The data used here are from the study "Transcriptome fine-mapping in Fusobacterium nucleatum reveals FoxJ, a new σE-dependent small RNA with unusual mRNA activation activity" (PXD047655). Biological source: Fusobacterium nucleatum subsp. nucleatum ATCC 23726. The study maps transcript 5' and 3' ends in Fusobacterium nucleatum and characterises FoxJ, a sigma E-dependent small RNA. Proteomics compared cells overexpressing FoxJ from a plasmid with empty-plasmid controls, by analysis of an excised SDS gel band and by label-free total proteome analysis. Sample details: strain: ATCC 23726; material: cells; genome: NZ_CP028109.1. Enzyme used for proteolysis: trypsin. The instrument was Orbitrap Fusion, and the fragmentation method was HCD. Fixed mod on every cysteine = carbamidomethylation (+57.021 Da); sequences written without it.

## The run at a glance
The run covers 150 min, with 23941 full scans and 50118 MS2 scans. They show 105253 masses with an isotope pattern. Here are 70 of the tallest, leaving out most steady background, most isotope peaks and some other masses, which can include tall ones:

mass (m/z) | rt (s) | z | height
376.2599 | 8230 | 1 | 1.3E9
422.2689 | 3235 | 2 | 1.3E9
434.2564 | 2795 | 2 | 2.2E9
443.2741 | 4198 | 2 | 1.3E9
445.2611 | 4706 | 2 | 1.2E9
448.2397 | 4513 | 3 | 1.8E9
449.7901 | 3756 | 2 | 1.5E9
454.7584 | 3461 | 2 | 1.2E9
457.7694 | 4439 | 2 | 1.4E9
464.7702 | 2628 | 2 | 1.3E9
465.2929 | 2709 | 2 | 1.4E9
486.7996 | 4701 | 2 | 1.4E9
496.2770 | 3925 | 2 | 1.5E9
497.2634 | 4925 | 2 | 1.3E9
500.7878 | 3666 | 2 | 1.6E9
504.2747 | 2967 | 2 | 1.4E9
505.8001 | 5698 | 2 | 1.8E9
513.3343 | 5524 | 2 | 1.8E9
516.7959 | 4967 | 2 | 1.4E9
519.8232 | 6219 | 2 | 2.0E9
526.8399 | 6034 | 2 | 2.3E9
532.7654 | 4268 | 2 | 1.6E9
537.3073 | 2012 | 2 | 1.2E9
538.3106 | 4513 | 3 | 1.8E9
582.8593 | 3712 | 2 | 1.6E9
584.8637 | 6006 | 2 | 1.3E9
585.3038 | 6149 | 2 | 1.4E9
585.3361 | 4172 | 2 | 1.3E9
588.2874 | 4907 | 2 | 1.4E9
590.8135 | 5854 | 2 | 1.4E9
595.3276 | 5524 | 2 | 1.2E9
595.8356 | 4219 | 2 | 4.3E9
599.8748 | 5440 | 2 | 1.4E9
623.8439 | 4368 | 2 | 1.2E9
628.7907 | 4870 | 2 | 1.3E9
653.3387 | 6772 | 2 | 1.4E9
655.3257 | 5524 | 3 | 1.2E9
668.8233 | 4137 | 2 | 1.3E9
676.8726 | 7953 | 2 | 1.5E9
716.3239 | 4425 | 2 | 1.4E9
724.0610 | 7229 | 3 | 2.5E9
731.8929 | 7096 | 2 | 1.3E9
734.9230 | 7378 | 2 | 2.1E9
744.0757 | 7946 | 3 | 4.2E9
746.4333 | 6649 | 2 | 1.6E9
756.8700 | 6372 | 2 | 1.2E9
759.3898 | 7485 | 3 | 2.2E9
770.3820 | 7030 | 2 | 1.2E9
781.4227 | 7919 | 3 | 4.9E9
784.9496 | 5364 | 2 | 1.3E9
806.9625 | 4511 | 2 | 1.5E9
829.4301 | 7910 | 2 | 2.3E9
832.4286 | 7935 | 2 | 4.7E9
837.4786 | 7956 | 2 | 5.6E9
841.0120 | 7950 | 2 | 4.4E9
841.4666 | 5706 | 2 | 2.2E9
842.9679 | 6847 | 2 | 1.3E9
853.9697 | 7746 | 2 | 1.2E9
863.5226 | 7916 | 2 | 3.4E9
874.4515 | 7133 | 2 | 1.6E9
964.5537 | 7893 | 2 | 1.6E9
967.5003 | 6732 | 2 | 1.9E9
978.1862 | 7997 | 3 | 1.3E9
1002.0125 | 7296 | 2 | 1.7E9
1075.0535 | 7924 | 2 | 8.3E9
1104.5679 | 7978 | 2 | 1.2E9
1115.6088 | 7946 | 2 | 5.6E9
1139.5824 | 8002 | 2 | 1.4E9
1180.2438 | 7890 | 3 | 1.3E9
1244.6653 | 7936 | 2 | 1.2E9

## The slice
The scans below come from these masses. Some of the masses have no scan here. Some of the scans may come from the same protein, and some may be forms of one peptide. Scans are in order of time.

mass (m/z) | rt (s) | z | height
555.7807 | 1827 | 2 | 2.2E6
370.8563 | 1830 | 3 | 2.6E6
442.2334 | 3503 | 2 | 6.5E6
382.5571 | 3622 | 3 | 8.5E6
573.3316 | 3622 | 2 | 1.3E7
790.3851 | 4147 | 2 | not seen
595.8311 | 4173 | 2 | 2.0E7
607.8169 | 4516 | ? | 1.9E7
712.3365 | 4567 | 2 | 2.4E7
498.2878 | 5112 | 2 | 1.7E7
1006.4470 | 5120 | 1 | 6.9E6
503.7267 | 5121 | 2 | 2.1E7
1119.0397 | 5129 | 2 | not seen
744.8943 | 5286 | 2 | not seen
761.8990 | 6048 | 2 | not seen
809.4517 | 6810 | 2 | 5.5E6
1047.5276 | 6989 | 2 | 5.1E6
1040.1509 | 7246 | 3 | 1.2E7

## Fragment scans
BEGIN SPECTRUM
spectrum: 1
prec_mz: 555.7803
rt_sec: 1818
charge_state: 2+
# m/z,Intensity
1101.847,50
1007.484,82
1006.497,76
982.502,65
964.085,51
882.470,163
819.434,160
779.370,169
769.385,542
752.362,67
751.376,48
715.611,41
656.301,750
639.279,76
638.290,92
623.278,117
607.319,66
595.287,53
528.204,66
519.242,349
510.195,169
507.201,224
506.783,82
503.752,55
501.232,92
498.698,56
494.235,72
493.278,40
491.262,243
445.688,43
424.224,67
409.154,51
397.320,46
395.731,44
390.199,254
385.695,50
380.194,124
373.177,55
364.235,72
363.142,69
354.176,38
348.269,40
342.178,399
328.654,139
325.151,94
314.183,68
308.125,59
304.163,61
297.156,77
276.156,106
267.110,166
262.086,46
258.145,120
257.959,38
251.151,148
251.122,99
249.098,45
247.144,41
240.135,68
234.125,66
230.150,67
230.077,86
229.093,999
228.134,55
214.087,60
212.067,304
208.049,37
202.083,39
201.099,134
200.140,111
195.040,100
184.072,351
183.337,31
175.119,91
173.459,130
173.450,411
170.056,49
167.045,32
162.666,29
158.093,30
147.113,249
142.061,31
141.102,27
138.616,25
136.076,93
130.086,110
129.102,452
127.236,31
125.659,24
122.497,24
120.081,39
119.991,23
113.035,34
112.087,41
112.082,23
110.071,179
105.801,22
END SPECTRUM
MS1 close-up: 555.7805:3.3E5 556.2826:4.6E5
Top hit: NNIIHENEK
Confidence in the match: 99%
Source protein: Glucose-1-phosphate adenylyltransferase, GlgD subunit (glgD, D5RDM0)
Annotation:
110.071 H immonium
129.102 y1-H2O
130.086 y1-NH3
147.113 y1
200.140 int(NI-CO)
201.099 a2
212.067 b2-NH3
228.134 int(NI)
229.093 b2
249.098 int(HE-H2O)
251.122 y4-H2O++
251.151 int(IH)
258.145 y2-H2O
267.110 int(HE)
276.156 y2
314.183 a3
325.151 b3-NH3
328.654 y5++
342.178 b3
364.235 int(IIH)
373.177 y3-NH3
380.194 int(IHE)
390.199 y3
493.278 int(IIHE)
494.235 int(IHEN)
501.232 y4-H2O
510.195 int(HENE)
519.242 y4
638.290 y5-H2O
639.279 y5-NH3
656.301 y5
751.376 y6-H2O
752.362 y6-NH3
769.385 y6
882.470 y7

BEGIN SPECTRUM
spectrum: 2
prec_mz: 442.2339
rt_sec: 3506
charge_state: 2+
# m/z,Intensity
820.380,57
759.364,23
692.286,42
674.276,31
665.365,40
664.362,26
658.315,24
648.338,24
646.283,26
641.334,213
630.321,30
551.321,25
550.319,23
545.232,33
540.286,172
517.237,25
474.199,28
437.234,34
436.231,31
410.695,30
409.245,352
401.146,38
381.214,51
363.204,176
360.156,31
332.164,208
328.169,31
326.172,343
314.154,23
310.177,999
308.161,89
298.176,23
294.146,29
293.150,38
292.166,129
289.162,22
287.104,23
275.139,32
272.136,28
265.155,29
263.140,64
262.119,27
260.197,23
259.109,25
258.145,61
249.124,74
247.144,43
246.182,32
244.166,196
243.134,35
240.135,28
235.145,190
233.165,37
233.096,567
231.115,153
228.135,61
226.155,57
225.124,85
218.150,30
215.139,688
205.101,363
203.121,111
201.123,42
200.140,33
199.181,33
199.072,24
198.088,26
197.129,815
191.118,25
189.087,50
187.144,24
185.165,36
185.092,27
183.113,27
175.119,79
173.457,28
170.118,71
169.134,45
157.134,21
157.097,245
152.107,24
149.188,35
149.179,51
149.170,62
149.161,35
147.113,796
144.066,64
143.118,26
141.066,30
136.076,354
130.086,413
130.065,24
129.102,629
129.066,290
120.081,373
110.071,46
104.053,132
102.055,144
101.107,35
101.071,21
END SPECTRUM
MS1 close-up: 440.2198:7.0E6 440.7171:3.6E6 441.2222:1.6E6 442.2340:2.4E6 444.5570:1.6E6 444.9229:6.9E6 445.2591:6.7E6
Top hit: EITMVYK
Confidence in the match: 99%
Source protein: Glucose-1-phosphate adenylyltransferase, GlgD subunit (glgD, D5RDM0)
Annotation:
101.107 K immonium
102.055 a1
104.053 M immonium
129.102 y1-H2O
130.086 y1-NH3
136.076 Y immonium
147.113 y1
203.121 int(MV-CO)
205.101 int(TM-CO)
215.139 a2
225.124 b2-H2O
231.115 int(MV)
233.096 int(TM)
235.145 int(VY-CO)
243.134 b2
263.140 int(VY)
292.166 y2-H2O
293.150 y2-NH3
310.177 y2
314.154 int(TMV-H2O)
326.172 b3-H2O
332.164 int(TMV)
409.245 y3
540.286 y4
641.334 y5

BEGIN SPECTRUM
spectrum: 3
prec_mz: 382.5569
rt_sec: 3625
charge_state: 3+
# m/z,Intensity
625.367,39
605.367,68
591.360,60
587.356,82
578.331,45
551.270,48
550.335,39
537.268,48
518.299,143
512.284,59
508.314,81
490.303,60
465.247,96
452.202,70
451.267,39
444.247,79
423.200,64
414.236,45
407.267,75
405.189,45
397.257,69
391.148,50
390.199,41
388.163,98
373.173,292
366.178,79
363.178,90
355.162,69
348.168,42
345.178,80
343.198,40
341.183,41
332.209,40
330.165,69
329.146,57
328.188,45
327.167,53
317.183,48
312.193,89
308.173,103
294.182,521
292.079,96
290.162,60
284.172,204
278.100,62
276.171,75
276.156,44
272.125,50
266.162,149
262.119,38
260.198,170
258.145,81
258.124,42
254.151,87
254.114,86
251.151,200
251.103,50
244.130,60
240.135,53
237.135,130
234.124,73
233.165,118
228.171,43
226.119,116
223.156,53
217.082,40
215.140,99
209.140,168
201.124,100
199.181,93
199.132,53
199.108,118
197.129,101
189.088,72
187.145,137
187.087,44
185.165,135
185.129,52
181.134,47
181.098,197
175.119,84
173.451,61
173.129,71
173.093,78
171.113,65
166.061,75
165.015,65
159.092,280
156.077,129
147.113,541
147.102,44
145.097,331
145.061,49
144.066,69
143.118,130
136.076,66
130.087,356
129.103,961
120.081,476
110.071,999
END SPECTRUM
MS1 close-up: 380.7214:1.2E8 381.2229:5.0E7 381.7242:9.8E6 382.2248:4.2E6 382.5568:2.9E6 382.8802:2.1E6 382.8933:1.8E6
Top hit: VKDTPPTLFK
Confidence in the match: 99%
Source protein: Glucose-1-phosphate adenylyltransferase, GlgD subunit (glgD, D5RDM0)
Annotation:
120.081 F immonium
129.103 y1-H2O
130.087 y1-NH3
147.113 y1
228.171 b2
276.171 y2-H2O
294.182 y2
312.193 int(PTL)
327.167 int(KDT-H2O)
343.198 b3
345.178 int(KDT)
407.267 y3
444.247 b4
490.303 y4-H2O
508.314 y4
587.356 y5-H2O
605.367 y5

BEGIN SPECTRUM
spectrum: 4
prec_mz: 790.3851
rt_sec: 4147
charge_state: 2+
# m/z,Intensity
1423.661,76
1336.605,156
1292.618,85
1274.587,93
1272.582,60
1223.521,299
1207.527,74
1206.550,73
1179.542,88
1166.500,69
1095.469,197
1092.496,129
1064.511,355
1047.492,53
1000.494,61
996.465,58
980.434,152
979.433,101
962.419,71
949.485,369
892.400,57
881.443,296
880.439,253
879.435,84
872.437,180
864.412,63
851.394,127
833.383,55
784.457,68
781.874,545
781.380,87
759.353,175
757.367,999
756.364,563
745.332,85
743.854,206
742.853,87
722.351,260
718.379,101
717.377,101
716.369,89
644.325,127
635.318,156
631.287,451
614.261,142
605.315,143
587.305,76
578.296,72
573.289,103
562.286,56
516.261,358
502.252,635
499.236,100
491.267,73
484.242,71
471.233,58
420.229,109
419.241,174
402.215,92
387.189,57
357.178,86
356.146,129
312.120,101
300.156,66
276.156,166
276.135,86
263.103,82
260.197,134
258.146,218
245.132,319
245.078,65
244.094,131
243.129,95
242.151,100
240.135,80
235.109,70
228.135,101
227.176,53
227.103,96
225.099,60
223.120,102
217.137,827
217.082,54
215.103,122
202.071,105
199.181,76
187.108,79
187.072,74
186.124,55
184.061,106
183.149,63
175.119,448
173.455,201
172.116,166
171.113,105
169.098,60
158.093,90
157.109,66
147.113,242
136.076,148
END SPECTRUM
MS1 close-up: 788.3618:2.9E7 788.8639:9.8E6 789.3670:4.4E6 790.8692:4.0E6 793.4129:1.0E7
Top hit: RMLDDNFSLNQAR
Confidence in the match: 99%
Source protein: Glucose-1-phosphate adenylyltransferase, GlgD subunit (glgD, D5RDM0)
Annotation:
157.109 y1-H2O
158.093 y1-NH3
175.119 y1
471.233 y4-NH3
499.236 b4-NH3
516.261 b4
614.261 b5-NH3
631.287 b5
745.332 b6
781.380 parent-H2O++
781.874 parent-NH3++
892.400 b7
949.485 y8
979.433 b8
1047.492 y9-NH3
1064.511 y9
1179.542 y10
1206.550 b10
1292.618 y11
1423.661 y12
Apparently also in the isolation window: MILGADEESGSACLK, charge 2, m/z 790.87; its peaks: y1 147.113, b2 245.132, y2 260.197, y3 420.229, y4 491.267, y5 578.296, y6 635.318, y7 722.351, y8 851.394, y9 980.434, y10 1095.469, y11 1166.500, y12 1223.521, y13 1336.605

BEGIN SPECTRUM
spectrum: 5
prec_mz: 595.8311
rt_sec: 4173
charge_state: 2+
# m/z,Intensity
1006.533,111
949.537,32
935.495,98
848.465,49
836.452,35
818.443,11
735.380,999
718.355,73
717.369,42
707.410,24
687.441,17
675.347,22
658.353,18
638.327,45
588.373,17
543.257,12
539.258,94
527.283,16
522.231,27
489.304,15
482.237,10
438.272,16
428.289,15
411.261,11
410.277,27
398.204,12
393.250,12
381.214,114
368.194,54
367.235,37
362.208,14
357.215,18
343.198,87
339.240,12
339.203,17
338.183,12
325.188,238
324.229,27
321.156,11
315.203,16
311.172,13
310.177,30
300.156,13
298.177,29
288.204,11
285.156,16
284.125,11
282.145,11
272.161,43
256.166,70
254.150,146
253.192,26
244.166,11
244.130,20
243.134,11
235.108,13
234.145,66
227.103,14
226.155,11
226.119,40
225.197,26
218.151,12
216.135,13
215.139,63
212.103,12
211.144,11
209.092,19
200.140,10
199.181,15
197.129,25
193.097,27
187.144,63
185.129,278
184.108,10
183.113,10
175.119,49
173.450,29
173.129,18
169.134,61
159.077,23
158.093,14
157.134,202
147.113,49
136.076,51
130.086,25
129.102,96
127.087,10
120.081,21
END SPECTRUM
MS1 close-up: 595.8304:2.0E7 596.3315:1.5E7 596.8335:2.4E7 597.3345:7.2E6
Top hit: ALASIPVGGSYR
Confidence in the match: 99%
Source protein: Glucose-1-phosphate adenylyltransferase, GlgD subunit (glgD, D5RDM0)
Annotation:
136.076 Y immonium
157.134 a2
158.093 y1-NH3
159.077 int(AS)
169.134 int(PV-CO)
175.119 y1
185.129 b2
197.129 int(PV)
211.144 int(IP)
254.150 int(PVG)
256.166 b3
272.161 int(LAS)
298.177 int(SIP)
311.172 int(PVGG)
315.203 a4
321.156 y2-NH3
325.188 b4-H2O
338.183 y2
343.198 b4
367.235 int(IPVG)
368.194 y7++
398.204 int(PVGGS)
438.272 b5-H2O
482.237 y4
522.231 y5-NH3
539.258 y5
638.327 y6
717.369 y7-H2O
718.355 y7-NH3
735.380 y7
848.465 y8
935.495 y9
1006.533 y10

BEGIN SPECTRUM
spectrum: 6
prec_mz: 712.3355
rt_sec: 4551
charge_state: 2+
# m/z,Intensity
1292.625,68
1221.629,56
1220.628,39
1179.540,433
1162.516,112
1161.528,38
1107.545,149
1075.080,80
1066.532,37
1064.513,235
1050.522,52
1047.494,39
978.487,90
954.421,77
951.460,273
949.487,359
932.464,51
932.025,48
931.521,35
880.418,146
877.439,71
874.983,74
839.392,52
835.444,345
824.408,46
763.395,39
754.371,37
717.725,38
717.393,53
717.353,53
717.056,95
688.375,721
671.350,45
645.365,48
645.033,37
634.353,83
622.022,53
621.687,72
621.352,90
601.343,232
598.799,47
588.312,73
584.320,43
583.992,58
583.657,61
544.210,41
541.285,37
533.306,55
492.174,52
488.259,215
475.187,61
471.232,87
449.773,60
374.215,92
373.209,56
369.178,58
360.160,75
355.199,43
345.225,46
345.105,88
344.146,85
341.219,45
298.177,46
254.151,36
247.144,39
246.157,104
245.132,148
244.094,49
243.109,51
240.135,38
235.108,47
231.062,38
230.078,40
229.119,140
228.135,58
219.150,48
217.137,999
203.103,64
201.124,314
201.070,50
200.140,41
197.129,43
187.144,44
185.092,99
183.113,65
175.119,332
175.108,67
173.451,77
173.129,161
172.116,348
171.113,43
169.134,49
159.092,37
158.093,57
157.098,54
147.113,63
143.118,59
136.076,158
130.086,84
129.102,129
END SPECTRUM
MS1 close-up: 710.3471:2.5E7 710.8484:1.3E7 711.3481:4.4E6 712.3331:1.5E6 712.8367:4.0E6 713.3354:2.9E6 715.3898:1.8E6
Against scan 4, the neutral mass is about 156.10 Da lighter. Recurring here: that scan's y1, y8, y9, y10 and y11. Shifted by that mass: that scan's b4 to 360.160 (b3 here), b5 to 475.187 (b4 here).
Top hit: MLDDNFSLNQAR
Confidence in the match: 99%
Source protein: Glucose-1-phosphate adenylyltransferase, GlgD subunit (glgD, D5RDM0)
Annotation:
158.093 y1-NH3
173.129 int(SL-CO)
175.119 y1
183.113 int(SL-H2O)
200.140 int(LN-CO)
201.124 int(SL)
217.137 a2
228.135 int(LN)
229.119 int(LD)
230.078 int(DN)
231.062 int(DD)
235.108 int(FS)
243.109 int(NQ)
245.132 b2
246.157 y2
344.146 int(LDD)
345.105 int(DDN)
360.160 b3
374.215 y3
471.232 y4-NH3
475.187 b4
488.259 y4
492.174 int(DDNF)
584.320 y5-NH3
601.343 y5
671.350 y6-NH3
688.375 y6
835.444 y7
932.464 y8-NH3
949.487 y8
1047.494 y9-NH3
1064.513 y9
1161.528 y10-H2O
1162.516 y10-NH3
1179.540 y10
1292.625 y11

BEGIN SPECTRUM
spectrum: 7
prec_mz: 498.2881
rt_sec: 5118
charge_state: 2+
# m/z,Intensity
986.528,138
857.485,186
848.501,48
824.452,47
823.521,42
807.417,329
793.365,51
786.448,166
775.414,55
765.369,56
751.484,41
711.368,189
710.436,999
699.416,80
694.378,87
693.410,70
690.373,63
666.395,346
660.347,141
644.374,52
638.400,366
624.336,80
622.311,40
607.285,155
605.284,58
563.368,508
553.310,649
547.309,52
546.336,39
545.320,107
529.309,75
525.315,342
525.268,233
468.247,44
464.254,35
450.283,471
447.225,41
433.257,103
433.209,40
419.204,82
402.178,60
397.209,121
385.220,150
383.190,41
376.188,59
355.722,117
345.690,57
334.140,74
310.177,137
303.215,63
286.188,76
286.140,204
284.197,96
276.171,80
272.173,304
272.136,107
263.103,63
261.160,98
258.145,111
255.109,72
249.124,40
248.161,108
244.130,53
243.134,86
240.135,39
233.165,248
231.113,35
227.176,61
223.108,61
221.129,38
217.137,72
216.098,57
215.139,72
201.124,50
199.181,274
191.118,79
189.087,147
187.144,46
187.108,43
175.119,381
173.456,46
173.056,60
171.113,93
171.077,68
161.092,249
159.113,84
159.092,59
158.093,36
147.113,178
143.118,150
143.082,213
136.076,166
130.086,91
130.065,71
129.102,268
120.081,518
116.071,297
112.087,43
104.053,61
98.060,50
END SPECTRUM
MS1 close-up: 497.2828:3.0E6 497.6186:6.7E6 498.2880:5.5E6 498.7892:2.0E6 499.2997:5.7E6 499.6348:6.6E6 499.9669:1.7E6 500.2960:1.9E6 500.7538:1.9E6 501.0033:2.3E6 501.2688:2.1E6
Top hit: DGIFIFKR
Confidence in the match: 99%
Source protein: Glucose-1-phosphate adenylyltransferase, GlgD subunit (glgD, D5RDM0)
Annotation:
112.087 R-NH3 immonium
120.081 F immonium
158.093 y1-NH3
173.056 b2
175.119 y1
258.145 a3
286.140 b3
286.188 y2-NH3
303.215 y2
355.722 y5++
433.209 b4
433.257 y3-NH3
450.283 y3
546.336 y4-NH3
563.368 y4
693.410 y5-NH3
710.436 y5
823.521 y6
Apparently also in the isolation window: RDLPAILSVGASYK, charge 3, m/z 497.28; its peaks: y1 147.113, b2 272.136, y2 310.177, b3 385.220, y3 397.209, y4 468.247, y5 525.268, b5 553.310, y6 624.336, b6 666.395, y7 711.368, y8 824.452

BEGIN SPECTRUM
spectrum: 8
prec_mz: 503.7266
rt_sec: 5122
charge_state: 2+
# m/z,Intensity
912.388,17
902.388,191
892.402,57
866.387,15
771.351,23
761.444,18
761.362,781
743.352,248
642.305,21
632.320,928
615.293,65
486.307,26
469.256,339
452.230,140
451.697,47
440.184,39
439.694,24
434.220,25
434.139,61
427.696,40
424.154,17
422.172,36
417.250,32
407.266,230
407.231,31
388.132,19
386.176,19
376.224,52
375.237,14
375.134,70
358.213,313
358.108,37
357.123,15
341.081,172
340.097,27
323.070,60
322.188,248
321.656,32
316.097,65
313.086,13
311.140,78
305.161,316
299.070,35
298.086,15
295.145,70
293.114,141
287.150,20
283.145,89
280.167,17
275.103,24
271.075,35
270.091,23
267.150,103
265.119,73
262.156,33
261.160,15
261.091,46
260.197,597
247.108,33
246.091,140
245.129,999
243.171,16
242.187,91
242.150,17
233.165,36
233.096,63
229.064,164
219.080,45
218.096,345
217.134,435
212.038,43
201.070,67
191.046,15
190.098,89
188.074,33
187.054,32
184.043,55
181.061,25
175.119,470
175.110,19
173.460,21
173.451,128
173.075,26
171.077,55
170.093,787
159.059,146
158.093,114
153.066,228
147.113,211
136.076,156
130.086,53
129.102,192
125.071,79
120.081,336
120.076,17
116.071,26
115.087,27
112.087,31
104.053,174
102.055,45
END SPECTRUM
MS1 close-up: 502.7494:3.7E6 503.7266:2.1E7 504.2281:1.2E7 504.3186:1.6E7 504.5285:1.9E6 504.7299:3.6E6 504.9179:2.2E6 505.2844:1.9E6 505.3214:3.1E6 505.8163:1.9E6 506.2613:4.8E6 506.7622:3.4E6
Top hit: NMEYFFR
Confidence in the match: 99%
Source protein: Glucose-1-phosphate adenylyltransferase, GlgD subunit (glgD, D5RDM0)
Annotation:
102.055 E immonium
104.053 M immonium
112.087 R-NH3 immonium
120.081 F immonium
136.076 Y immonium
158.093 y1-NH3
175.119 y1
218.096 a2
229.064 b2-NH3
233.096 int(ME-CO)
246.091 b2
261.091 int(ME)
265.119 int(EY-CO)
267.150 int(FF-CO)
275.103 int(EY-H2O)
283.145 int(YF-CO)
293.114 int(EY)
295.145 int(FF)
305.161 y2-NH3
311.140 int(YF)
322.188 y2
357.123 b3-H2O
358.108 b3-NH3
375.134 b3
422.172 int(EYF-H2O)
424.154 int(MEY)
440.184 int(EYF)
452.230 y3-NH3
469.256 y3
615.293 y4-NH3
632.320 y4
743.352 y5-H2O
761.362 y5
892.402 y6

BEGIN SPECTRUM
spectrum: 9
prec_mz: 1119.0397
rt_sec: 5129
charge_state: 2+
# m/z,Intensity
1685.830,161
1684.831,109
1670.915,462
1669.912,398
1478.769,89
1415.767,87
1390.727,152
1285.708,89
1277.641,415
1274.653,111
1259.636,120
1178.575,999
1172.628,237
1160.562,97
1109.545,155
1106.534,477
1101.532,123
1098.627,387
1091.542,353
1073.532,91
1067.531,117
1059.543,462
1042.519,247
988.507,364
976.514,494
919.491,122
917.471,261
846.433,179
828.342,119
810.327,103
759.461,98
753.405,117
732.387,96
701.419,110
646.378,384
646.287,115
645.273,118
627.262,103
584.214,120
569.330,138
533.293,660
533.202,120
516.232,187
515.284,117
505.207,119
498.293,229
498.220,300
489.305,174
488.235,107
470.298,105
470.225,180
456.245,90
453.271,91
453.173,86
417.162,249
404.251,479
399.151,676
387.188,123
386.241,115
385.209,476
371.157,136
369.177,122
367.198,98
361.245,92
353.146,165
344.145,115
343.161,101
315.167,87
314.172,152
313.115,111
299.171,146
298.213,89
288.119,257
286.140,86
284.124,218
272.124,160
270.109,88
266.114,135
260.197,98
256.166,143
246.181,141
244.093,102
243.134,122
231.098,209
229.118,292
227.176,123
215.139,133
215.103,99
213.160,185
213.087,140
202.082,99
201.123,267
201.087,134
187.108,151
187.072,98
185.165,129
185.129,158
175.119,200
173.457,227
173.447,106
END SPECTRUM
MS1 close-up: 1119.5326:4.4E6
Top hit: ETADVENSLVSN[Deamidated]GCIIEGTVK via the M+1 peak
Confidence in the match: 90%
Source protein: Glucose-1-phosphate adenylyltransferase, GlgD subunit (glgD, D5RDM0)
Annotation:
213.087 b2-H2O
231.098 b2
246.181 y2
270.109 int(TAD-H2O)
284.124 b3-H2O
286.140 int(ADV)
288.119 int(TAD)
315.167 int(NSL)
343.161 int(VEN)
344.145 int(DVE)
386.241 y4-H2O
387.188 int(TADV)
399.151 b4-H2O
404.251 y4
417.162 b4
488.235 a5
498.220 b5-H2O
515.284 y5-H2O
516.232 b5
533.293 y5
627.262 b6-H2O
645.273 b6
646.378 y6
759.461 y7
828.342 b8-H2O
919.491 y8
976.514 y9
1073.532 y10-H2O
1091.542 y10
1160.562 y11-H2O
1178.575 y11
1259.636 y12-H2O
1277.641 y12
1390.727 y13

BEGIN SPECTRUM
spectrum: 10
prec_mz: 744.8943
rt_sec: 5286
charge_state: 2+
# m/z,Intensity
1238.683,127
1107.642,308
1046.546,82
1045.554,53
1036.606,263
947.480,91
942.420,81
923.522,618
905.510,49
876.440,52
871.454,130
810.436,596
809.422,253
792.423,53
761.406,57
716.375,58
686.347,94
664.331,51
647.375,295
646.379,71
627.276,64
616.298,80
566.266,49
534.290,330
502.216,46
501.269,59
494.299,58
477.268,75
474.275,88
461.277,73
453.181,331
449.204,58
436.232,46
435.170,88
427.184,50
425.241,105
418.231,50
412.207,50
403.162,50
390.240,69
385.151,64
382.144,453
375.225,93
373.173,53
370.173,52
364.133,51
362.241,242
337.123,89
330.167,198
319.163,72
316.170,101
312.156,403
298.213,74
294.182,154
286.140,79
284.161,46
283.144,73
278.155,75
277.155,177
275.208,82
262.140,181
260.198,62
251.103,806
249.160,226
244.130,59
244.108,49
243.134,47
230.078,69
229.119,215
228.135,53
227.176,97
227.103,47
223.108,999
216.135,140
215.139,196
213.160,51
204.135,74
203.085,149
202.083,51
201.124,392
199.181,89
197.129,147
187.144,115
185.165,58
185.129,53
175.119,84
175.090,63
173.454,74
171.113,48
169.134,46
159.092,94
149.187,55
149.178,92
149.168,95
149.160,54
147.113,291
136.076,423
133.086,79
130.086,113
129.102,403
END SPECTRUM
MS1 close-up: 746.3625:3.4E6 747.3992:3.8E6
Top hit: SYMAIIYLGDSKK
Confidence in the match: 99%
Source protein: Glucose-1-phosphate adenylyltransferase, GlgD subunit (glgD, D5RDM0)
Annotation:
129.102 y1-H2O
130.086 y1-NH3
136.076 Y immonium
147.113 y1
171.113 int(LG)
175.090 int(MA-CO)
185.129 int(AI)
199.181 int(II-CO)
203.085 int(MA)
216.135 int(SK)
223.108 a2
227.176 int(II)
249.160 int(IY-CO)
251.103 b2
275.208 y2
277.155 int(IY)
286.140 int(LGD)
298.213 int(AII)
316.170 int(MAI)
362.241 y3
364.133 b3-H2O
373.173 int(LGDS)
382.144 b3
390.240 int(IIY)
435.170 b4-H2O
449.204 int(YLGD)
453.181 b4
461.277 int(AIIY)
477.268 y4
534.290 y5
566.266 b5
647.375 y6
792.423 y7-H2O
810.436 y7
905.510 y8-H2O
923.522 y8
1036.606 y9
1107.642 y10
1238.683 y11

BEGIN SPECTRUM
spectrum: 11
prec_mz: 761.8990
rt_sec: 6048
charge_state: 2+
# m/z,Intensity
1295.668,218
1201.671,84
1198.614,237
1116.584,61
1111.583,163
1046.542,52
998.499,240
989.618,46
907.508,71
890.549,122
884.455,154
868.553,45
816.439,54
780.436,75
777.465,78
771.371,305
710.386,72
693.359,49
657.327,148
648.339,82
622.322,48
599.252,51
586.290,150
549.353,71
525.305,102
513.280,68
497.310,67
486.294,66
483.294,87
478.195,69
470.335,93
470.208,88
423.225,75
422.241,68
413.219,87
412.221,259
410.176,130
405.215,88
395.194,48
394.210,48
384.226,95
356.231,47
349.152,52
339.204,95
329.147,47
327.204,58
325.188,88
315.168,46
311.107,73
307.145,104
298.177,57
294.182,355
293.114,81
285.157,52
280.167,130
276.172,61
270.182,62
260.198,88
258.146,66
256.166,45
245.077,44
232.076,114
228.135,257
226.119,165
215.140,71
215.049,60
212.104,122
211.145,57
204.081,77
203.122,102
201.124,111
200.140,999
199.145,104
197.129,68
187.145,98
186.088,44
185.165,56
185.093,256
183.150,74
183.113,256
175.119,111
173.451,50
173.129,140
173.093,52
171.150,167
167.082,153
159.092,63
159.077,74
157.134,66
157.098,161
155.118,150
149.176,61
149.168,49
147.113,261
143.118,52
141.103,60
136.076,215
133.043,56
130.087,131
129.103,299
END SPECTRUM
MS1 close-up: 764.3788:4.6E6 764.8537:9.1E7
Top hit: NLPSLNINAYEFK
Confidence in the match: 99%
Source protein: Glucose-1-phosphate adenylyltransferase, GlgD subunit (glgD, D5RDM0)
Annotation:
129.103 y1-H2O
130.087 y1-NH3
136.076 Y immonium
147.113 y1
157.098 int(PS-CO)
167.082 int(PS-H2O)
173.129 int(SL-CO)
183.113 int(SL-H2O)
183.150 int(LP-CO)
185.093 int(PS)
186.088 int(NA)
200.140 a2
201.124 int(SL)
211.145 int(LP)
228.135 b2
276.172 y2-H2O
280.167 int(LPS-H2O)
293.114 int(YE)
294.182 y2
298.177 int(LPS)
315.168 int(SLN)
325.188 b3
349.152 int(NAY)
384.226 a4
394.210 b4-H2O
395.194 b4-NH3
405.215 y3-H2O
412.221 b4
413.219 int(NINA)
423.225 y3
478.195 int(NAYE)
497.310 a5
525.305 b5
586.290 y4
622.322 b6-NH3
648.339 y11++
657.327 y5
771.371 y6
884.455 y7
998.499 y8
1111.583 y9
1198.614 y10
1295.668 y11
Apparently also in the isolation window: VVAGVGVPQLTAVNDVYEYCK, charge 3, m/z 761.06; its peaks: b2 199.145, b3 270.182, y2 307.145, b4 327.204, y3 470.208, b6 483.294, y4 599.252

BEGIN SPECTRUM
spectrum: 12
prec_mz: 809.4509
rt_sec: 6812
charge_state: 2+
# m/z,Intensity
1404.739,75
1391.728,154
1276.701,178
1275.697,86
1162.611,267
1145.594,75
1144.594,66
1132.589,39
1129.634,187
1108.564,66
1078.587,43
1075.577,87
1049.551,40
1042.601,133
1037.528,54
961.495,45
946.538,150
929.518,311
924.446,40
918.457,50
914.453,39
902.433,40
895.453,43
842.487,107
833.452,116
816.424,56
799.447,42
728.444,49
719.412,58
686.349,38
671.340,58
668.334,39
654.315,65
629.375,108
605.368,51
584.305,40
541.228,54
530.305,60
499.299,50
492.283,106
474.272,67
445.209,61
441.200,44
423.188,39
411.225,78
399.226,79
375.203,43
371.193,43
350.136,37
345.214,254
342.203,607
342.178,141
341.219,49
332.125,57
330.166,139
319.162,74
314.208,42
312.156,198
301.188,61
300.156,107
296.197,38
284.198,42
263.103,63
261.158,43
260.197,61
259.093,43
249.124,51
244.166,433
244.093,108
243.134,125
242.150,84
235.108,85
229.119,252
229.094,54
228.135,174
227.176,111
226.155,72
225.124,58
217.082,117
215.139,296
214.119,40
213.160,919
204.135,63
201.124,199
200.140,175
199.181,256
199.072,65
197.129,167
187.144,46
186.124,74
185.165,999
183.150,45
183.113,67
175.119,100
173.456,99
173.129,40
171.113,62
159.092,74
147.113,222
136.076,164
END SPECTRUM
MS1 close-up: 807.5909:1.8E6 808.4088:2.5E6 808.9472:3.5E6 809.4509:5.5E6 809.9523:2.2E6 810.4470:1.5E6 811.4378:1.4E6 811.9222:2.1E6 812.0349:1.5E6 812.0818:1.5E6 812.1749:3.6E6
Top hit: IIDFSLSNVVNAGIR
Confidence in the match: 99%
Source protein: Glucose-1-phosphate adenylyltransferase, GlgD subunit (glgD, D5RDM0)
Annotation:
175.119 y1
199.181 a2
227.176 b2
242.150 int(AGI)
314.208 a3
332.125 int(DFS-H2O)
342.178 int(VNAG)
342.203 b3
350.136 int(DFS)
530.305 y5
629.375 y6
728.444 y7
842.487 y8
929.518 y9
1042.601 y10
1129.634 y11
1276.701 y12
1391.728 y13
Apparently also in the isolation window: IVEISELNNLFTPK, charge 2, m/z 808.95; its peaks: y1 147.113, b2 213.160, y2 244.166, y3 345.214, y4 492.283, y5 605.368, y6 719.412, y7 833.452, y8 946.538, y9 1075.577, y10 1162.611, y11 1275.697, y12 1404.739

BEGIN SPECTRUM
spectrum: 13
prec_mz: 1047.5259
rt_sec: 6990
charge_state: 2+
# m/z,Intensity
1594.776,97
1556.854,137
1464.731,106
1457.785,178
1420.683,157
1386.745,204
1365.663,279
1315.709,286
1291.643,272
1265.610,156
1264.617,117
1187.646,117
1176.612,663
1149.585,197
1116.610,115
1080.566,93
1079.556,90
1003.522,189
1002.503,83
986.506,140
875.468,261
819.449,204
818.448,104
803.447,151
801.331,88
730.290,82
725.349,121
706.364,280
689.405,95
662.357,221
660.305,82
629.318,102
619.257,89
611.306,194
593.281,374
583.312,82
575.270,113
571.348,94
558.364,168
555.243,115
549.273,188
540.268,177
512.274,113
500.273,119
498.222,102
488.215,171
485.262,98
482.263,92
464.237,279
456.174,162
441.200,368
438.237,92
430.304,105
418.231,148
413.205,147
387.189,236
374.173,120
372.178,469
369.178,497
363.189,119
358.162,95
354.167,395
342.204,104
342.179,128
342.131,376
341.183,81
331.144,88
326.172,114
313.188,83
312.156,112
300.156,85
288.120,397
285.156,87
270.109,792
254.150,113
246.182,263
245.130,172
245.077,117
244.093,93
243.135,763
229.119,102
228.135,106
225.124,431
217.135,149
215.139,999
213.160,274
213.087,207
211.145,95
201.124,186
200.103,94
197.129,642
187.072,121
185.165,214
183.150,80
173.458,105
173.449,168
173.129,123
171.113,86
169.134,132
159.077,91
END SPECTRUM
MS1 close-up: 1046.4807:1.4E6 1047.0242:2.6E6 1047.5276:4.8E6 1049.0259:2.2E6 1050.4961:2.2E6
Top hit: unassigned
Some peaks fit a peptide that may have been co-isolated: DATVLEVTDGCLLIETSEK, charge 2, m/z 1047.02; its peaks: b2 187.072, b3 288.120, y3 363.189, b4 387.189, y4 464.237, b5 500.273, y5 593.281, b6 629.318, y6 706.364, y7 819.449, y10 1149.585, y11 1264.617, y12 1365.663, y13 1464.731

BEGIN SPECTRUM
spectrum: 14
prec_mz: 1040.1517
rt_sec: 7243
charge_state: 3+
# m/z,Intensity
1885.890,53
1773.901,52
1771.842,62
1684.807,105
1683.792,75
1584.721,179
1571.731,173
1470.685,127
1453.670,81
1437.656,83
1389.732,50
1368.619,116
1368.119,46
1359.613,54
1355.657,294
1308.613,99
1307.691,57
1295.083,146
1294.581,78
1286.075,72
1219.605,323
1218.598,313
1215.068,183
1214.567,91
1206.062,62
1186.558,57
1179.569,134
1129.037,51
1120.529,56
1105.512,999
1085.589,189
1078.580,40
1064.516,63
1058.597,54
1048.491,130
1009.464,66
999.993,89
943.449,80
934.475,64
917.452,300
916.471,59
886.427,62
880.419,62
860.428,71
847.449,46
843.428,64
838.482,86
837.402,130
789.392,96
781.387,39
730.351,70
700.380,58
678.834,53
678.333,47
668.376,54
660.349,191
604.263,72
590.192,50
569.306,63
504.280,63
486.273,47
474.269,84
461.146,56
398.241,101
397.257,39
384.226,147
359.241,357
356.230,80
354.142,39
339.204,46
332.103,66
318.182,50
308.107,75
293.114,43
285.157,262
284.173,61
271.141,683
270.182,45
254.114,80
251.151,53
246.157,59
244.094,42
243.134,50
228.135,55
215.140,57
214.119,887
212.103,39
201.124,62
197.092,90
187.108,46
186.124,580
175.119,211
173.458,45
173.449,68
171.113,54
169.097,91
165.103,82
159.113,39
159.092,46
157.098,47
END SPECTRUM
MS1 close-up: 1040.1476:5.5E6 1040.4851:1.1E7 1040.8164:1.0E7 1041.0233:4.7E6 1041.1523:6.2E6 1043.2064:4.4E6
Top hit: NVGLFCGNEELNSLTDHIGMGAEWDLAR
Confidence in the match: 99%
Source protein: Glucose-1-phosphate adenylyltransferase, GlgD subunit (glgD, D5RDM0)
Annotation:
157.098 int(VG)
159.092 W immonium
171.113 int(GL)
175.119 y1
186.124 a2
197.092 b2-NH3
201.124 int(SL)
214.119 b2
215.140 int(LT)
228.135 int(LN)
243.134 int(EL)
244.094 int(NE)
246.157 y2
251.151 int(HI)
254.114 b3-NH3
270.182 int(VGL)
271.141 b3
308.107 int(FC)
318.182 int(GLF)
332.103 int(CGN)
354.142 int(TDH)
356.230 a4
359.241 y3
384.226 b4
461.146 int(CGNE)
474.269 y4
660.349 y5
678.333 y12++
678.834 y12++ iso1
789.392 y6
860.428 y7
886.427 y16++
917.452 y8
943.449 y17++
999.993 y18++
1048.491 y9
1064.516 y19++
1105.512 y10
1120.529 y20-NH3++
1129.037 y20++
1206.062 y22-NH3++
1214.567 y22++
1215.068 y22++ iso1
1218.598 y11
1219.605 y11 iso1
1286.075 y23-NH3++
1294.581 y23++
1295.083 y23++ iso1
1355.657 y12
1359.613 y24-NH3++
1368.119 y24++
1368.619 y24++ iso1
1453.670 y13-NH3
1470.685 y13
1571.731 y14
1684.807 y15
1771.842 y16
1885.890 y17

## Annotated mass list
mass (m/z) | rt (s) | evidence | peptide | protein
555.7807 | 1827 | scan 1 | NNIIHENEK | glgD
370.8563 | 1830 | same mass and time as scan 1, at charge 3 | NNIIHENEK | glgD
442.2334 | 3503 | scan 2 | EITMVYK | glgD
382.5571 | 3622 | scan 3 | VKDTPPTLFK | glgD
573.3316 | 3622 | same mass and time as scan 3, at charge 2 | VKDTPPTLFK | glgD
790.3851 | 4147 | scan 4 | RMLDDNFSLNQAR | glgD
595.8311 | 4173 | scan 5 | ALASIPVGGSYR | glgD
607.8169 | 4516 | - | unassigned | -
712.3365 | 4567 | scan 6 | MLDDNFSLNQAR | glgD
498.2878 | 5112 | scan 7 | DGIFIFKR | glgD
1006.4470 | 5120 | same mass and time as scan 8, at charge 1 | NMEYFFR | glgD
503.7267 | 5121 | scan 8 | NMEYFFR | glgD
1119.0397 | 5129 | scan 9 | ETADVENSLVSN[Deamidated]GCIIEGTVK via the M+1 peak | glgD
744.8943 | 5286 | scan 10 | SYMAIIYLGDSKK | glgD
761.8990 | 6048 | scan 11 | NLPSLNINAYEFK | glgD
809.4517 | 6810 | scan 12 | IIDFSLSNVVNAGIR | glgD
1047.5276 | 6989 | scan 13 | unassigned | -
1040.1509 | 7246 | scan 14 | NVGLFCGNEELNSLTDHIGMGAEWDLAR | glgD

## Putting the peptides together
- Scans 1, 2, 3, 4, 5, 6, 7, 8, 9, 10, 11, 12 and 14: 13 peptides of Glucose-1-phosphate adenylyltransferase, GlgD subunit (glgD, D5RDM0). These scans cover residues 4-16, 26-80, 83-102, 106-112, 144-150, 223-235, 276-306 and 347-355 of its 387 residues.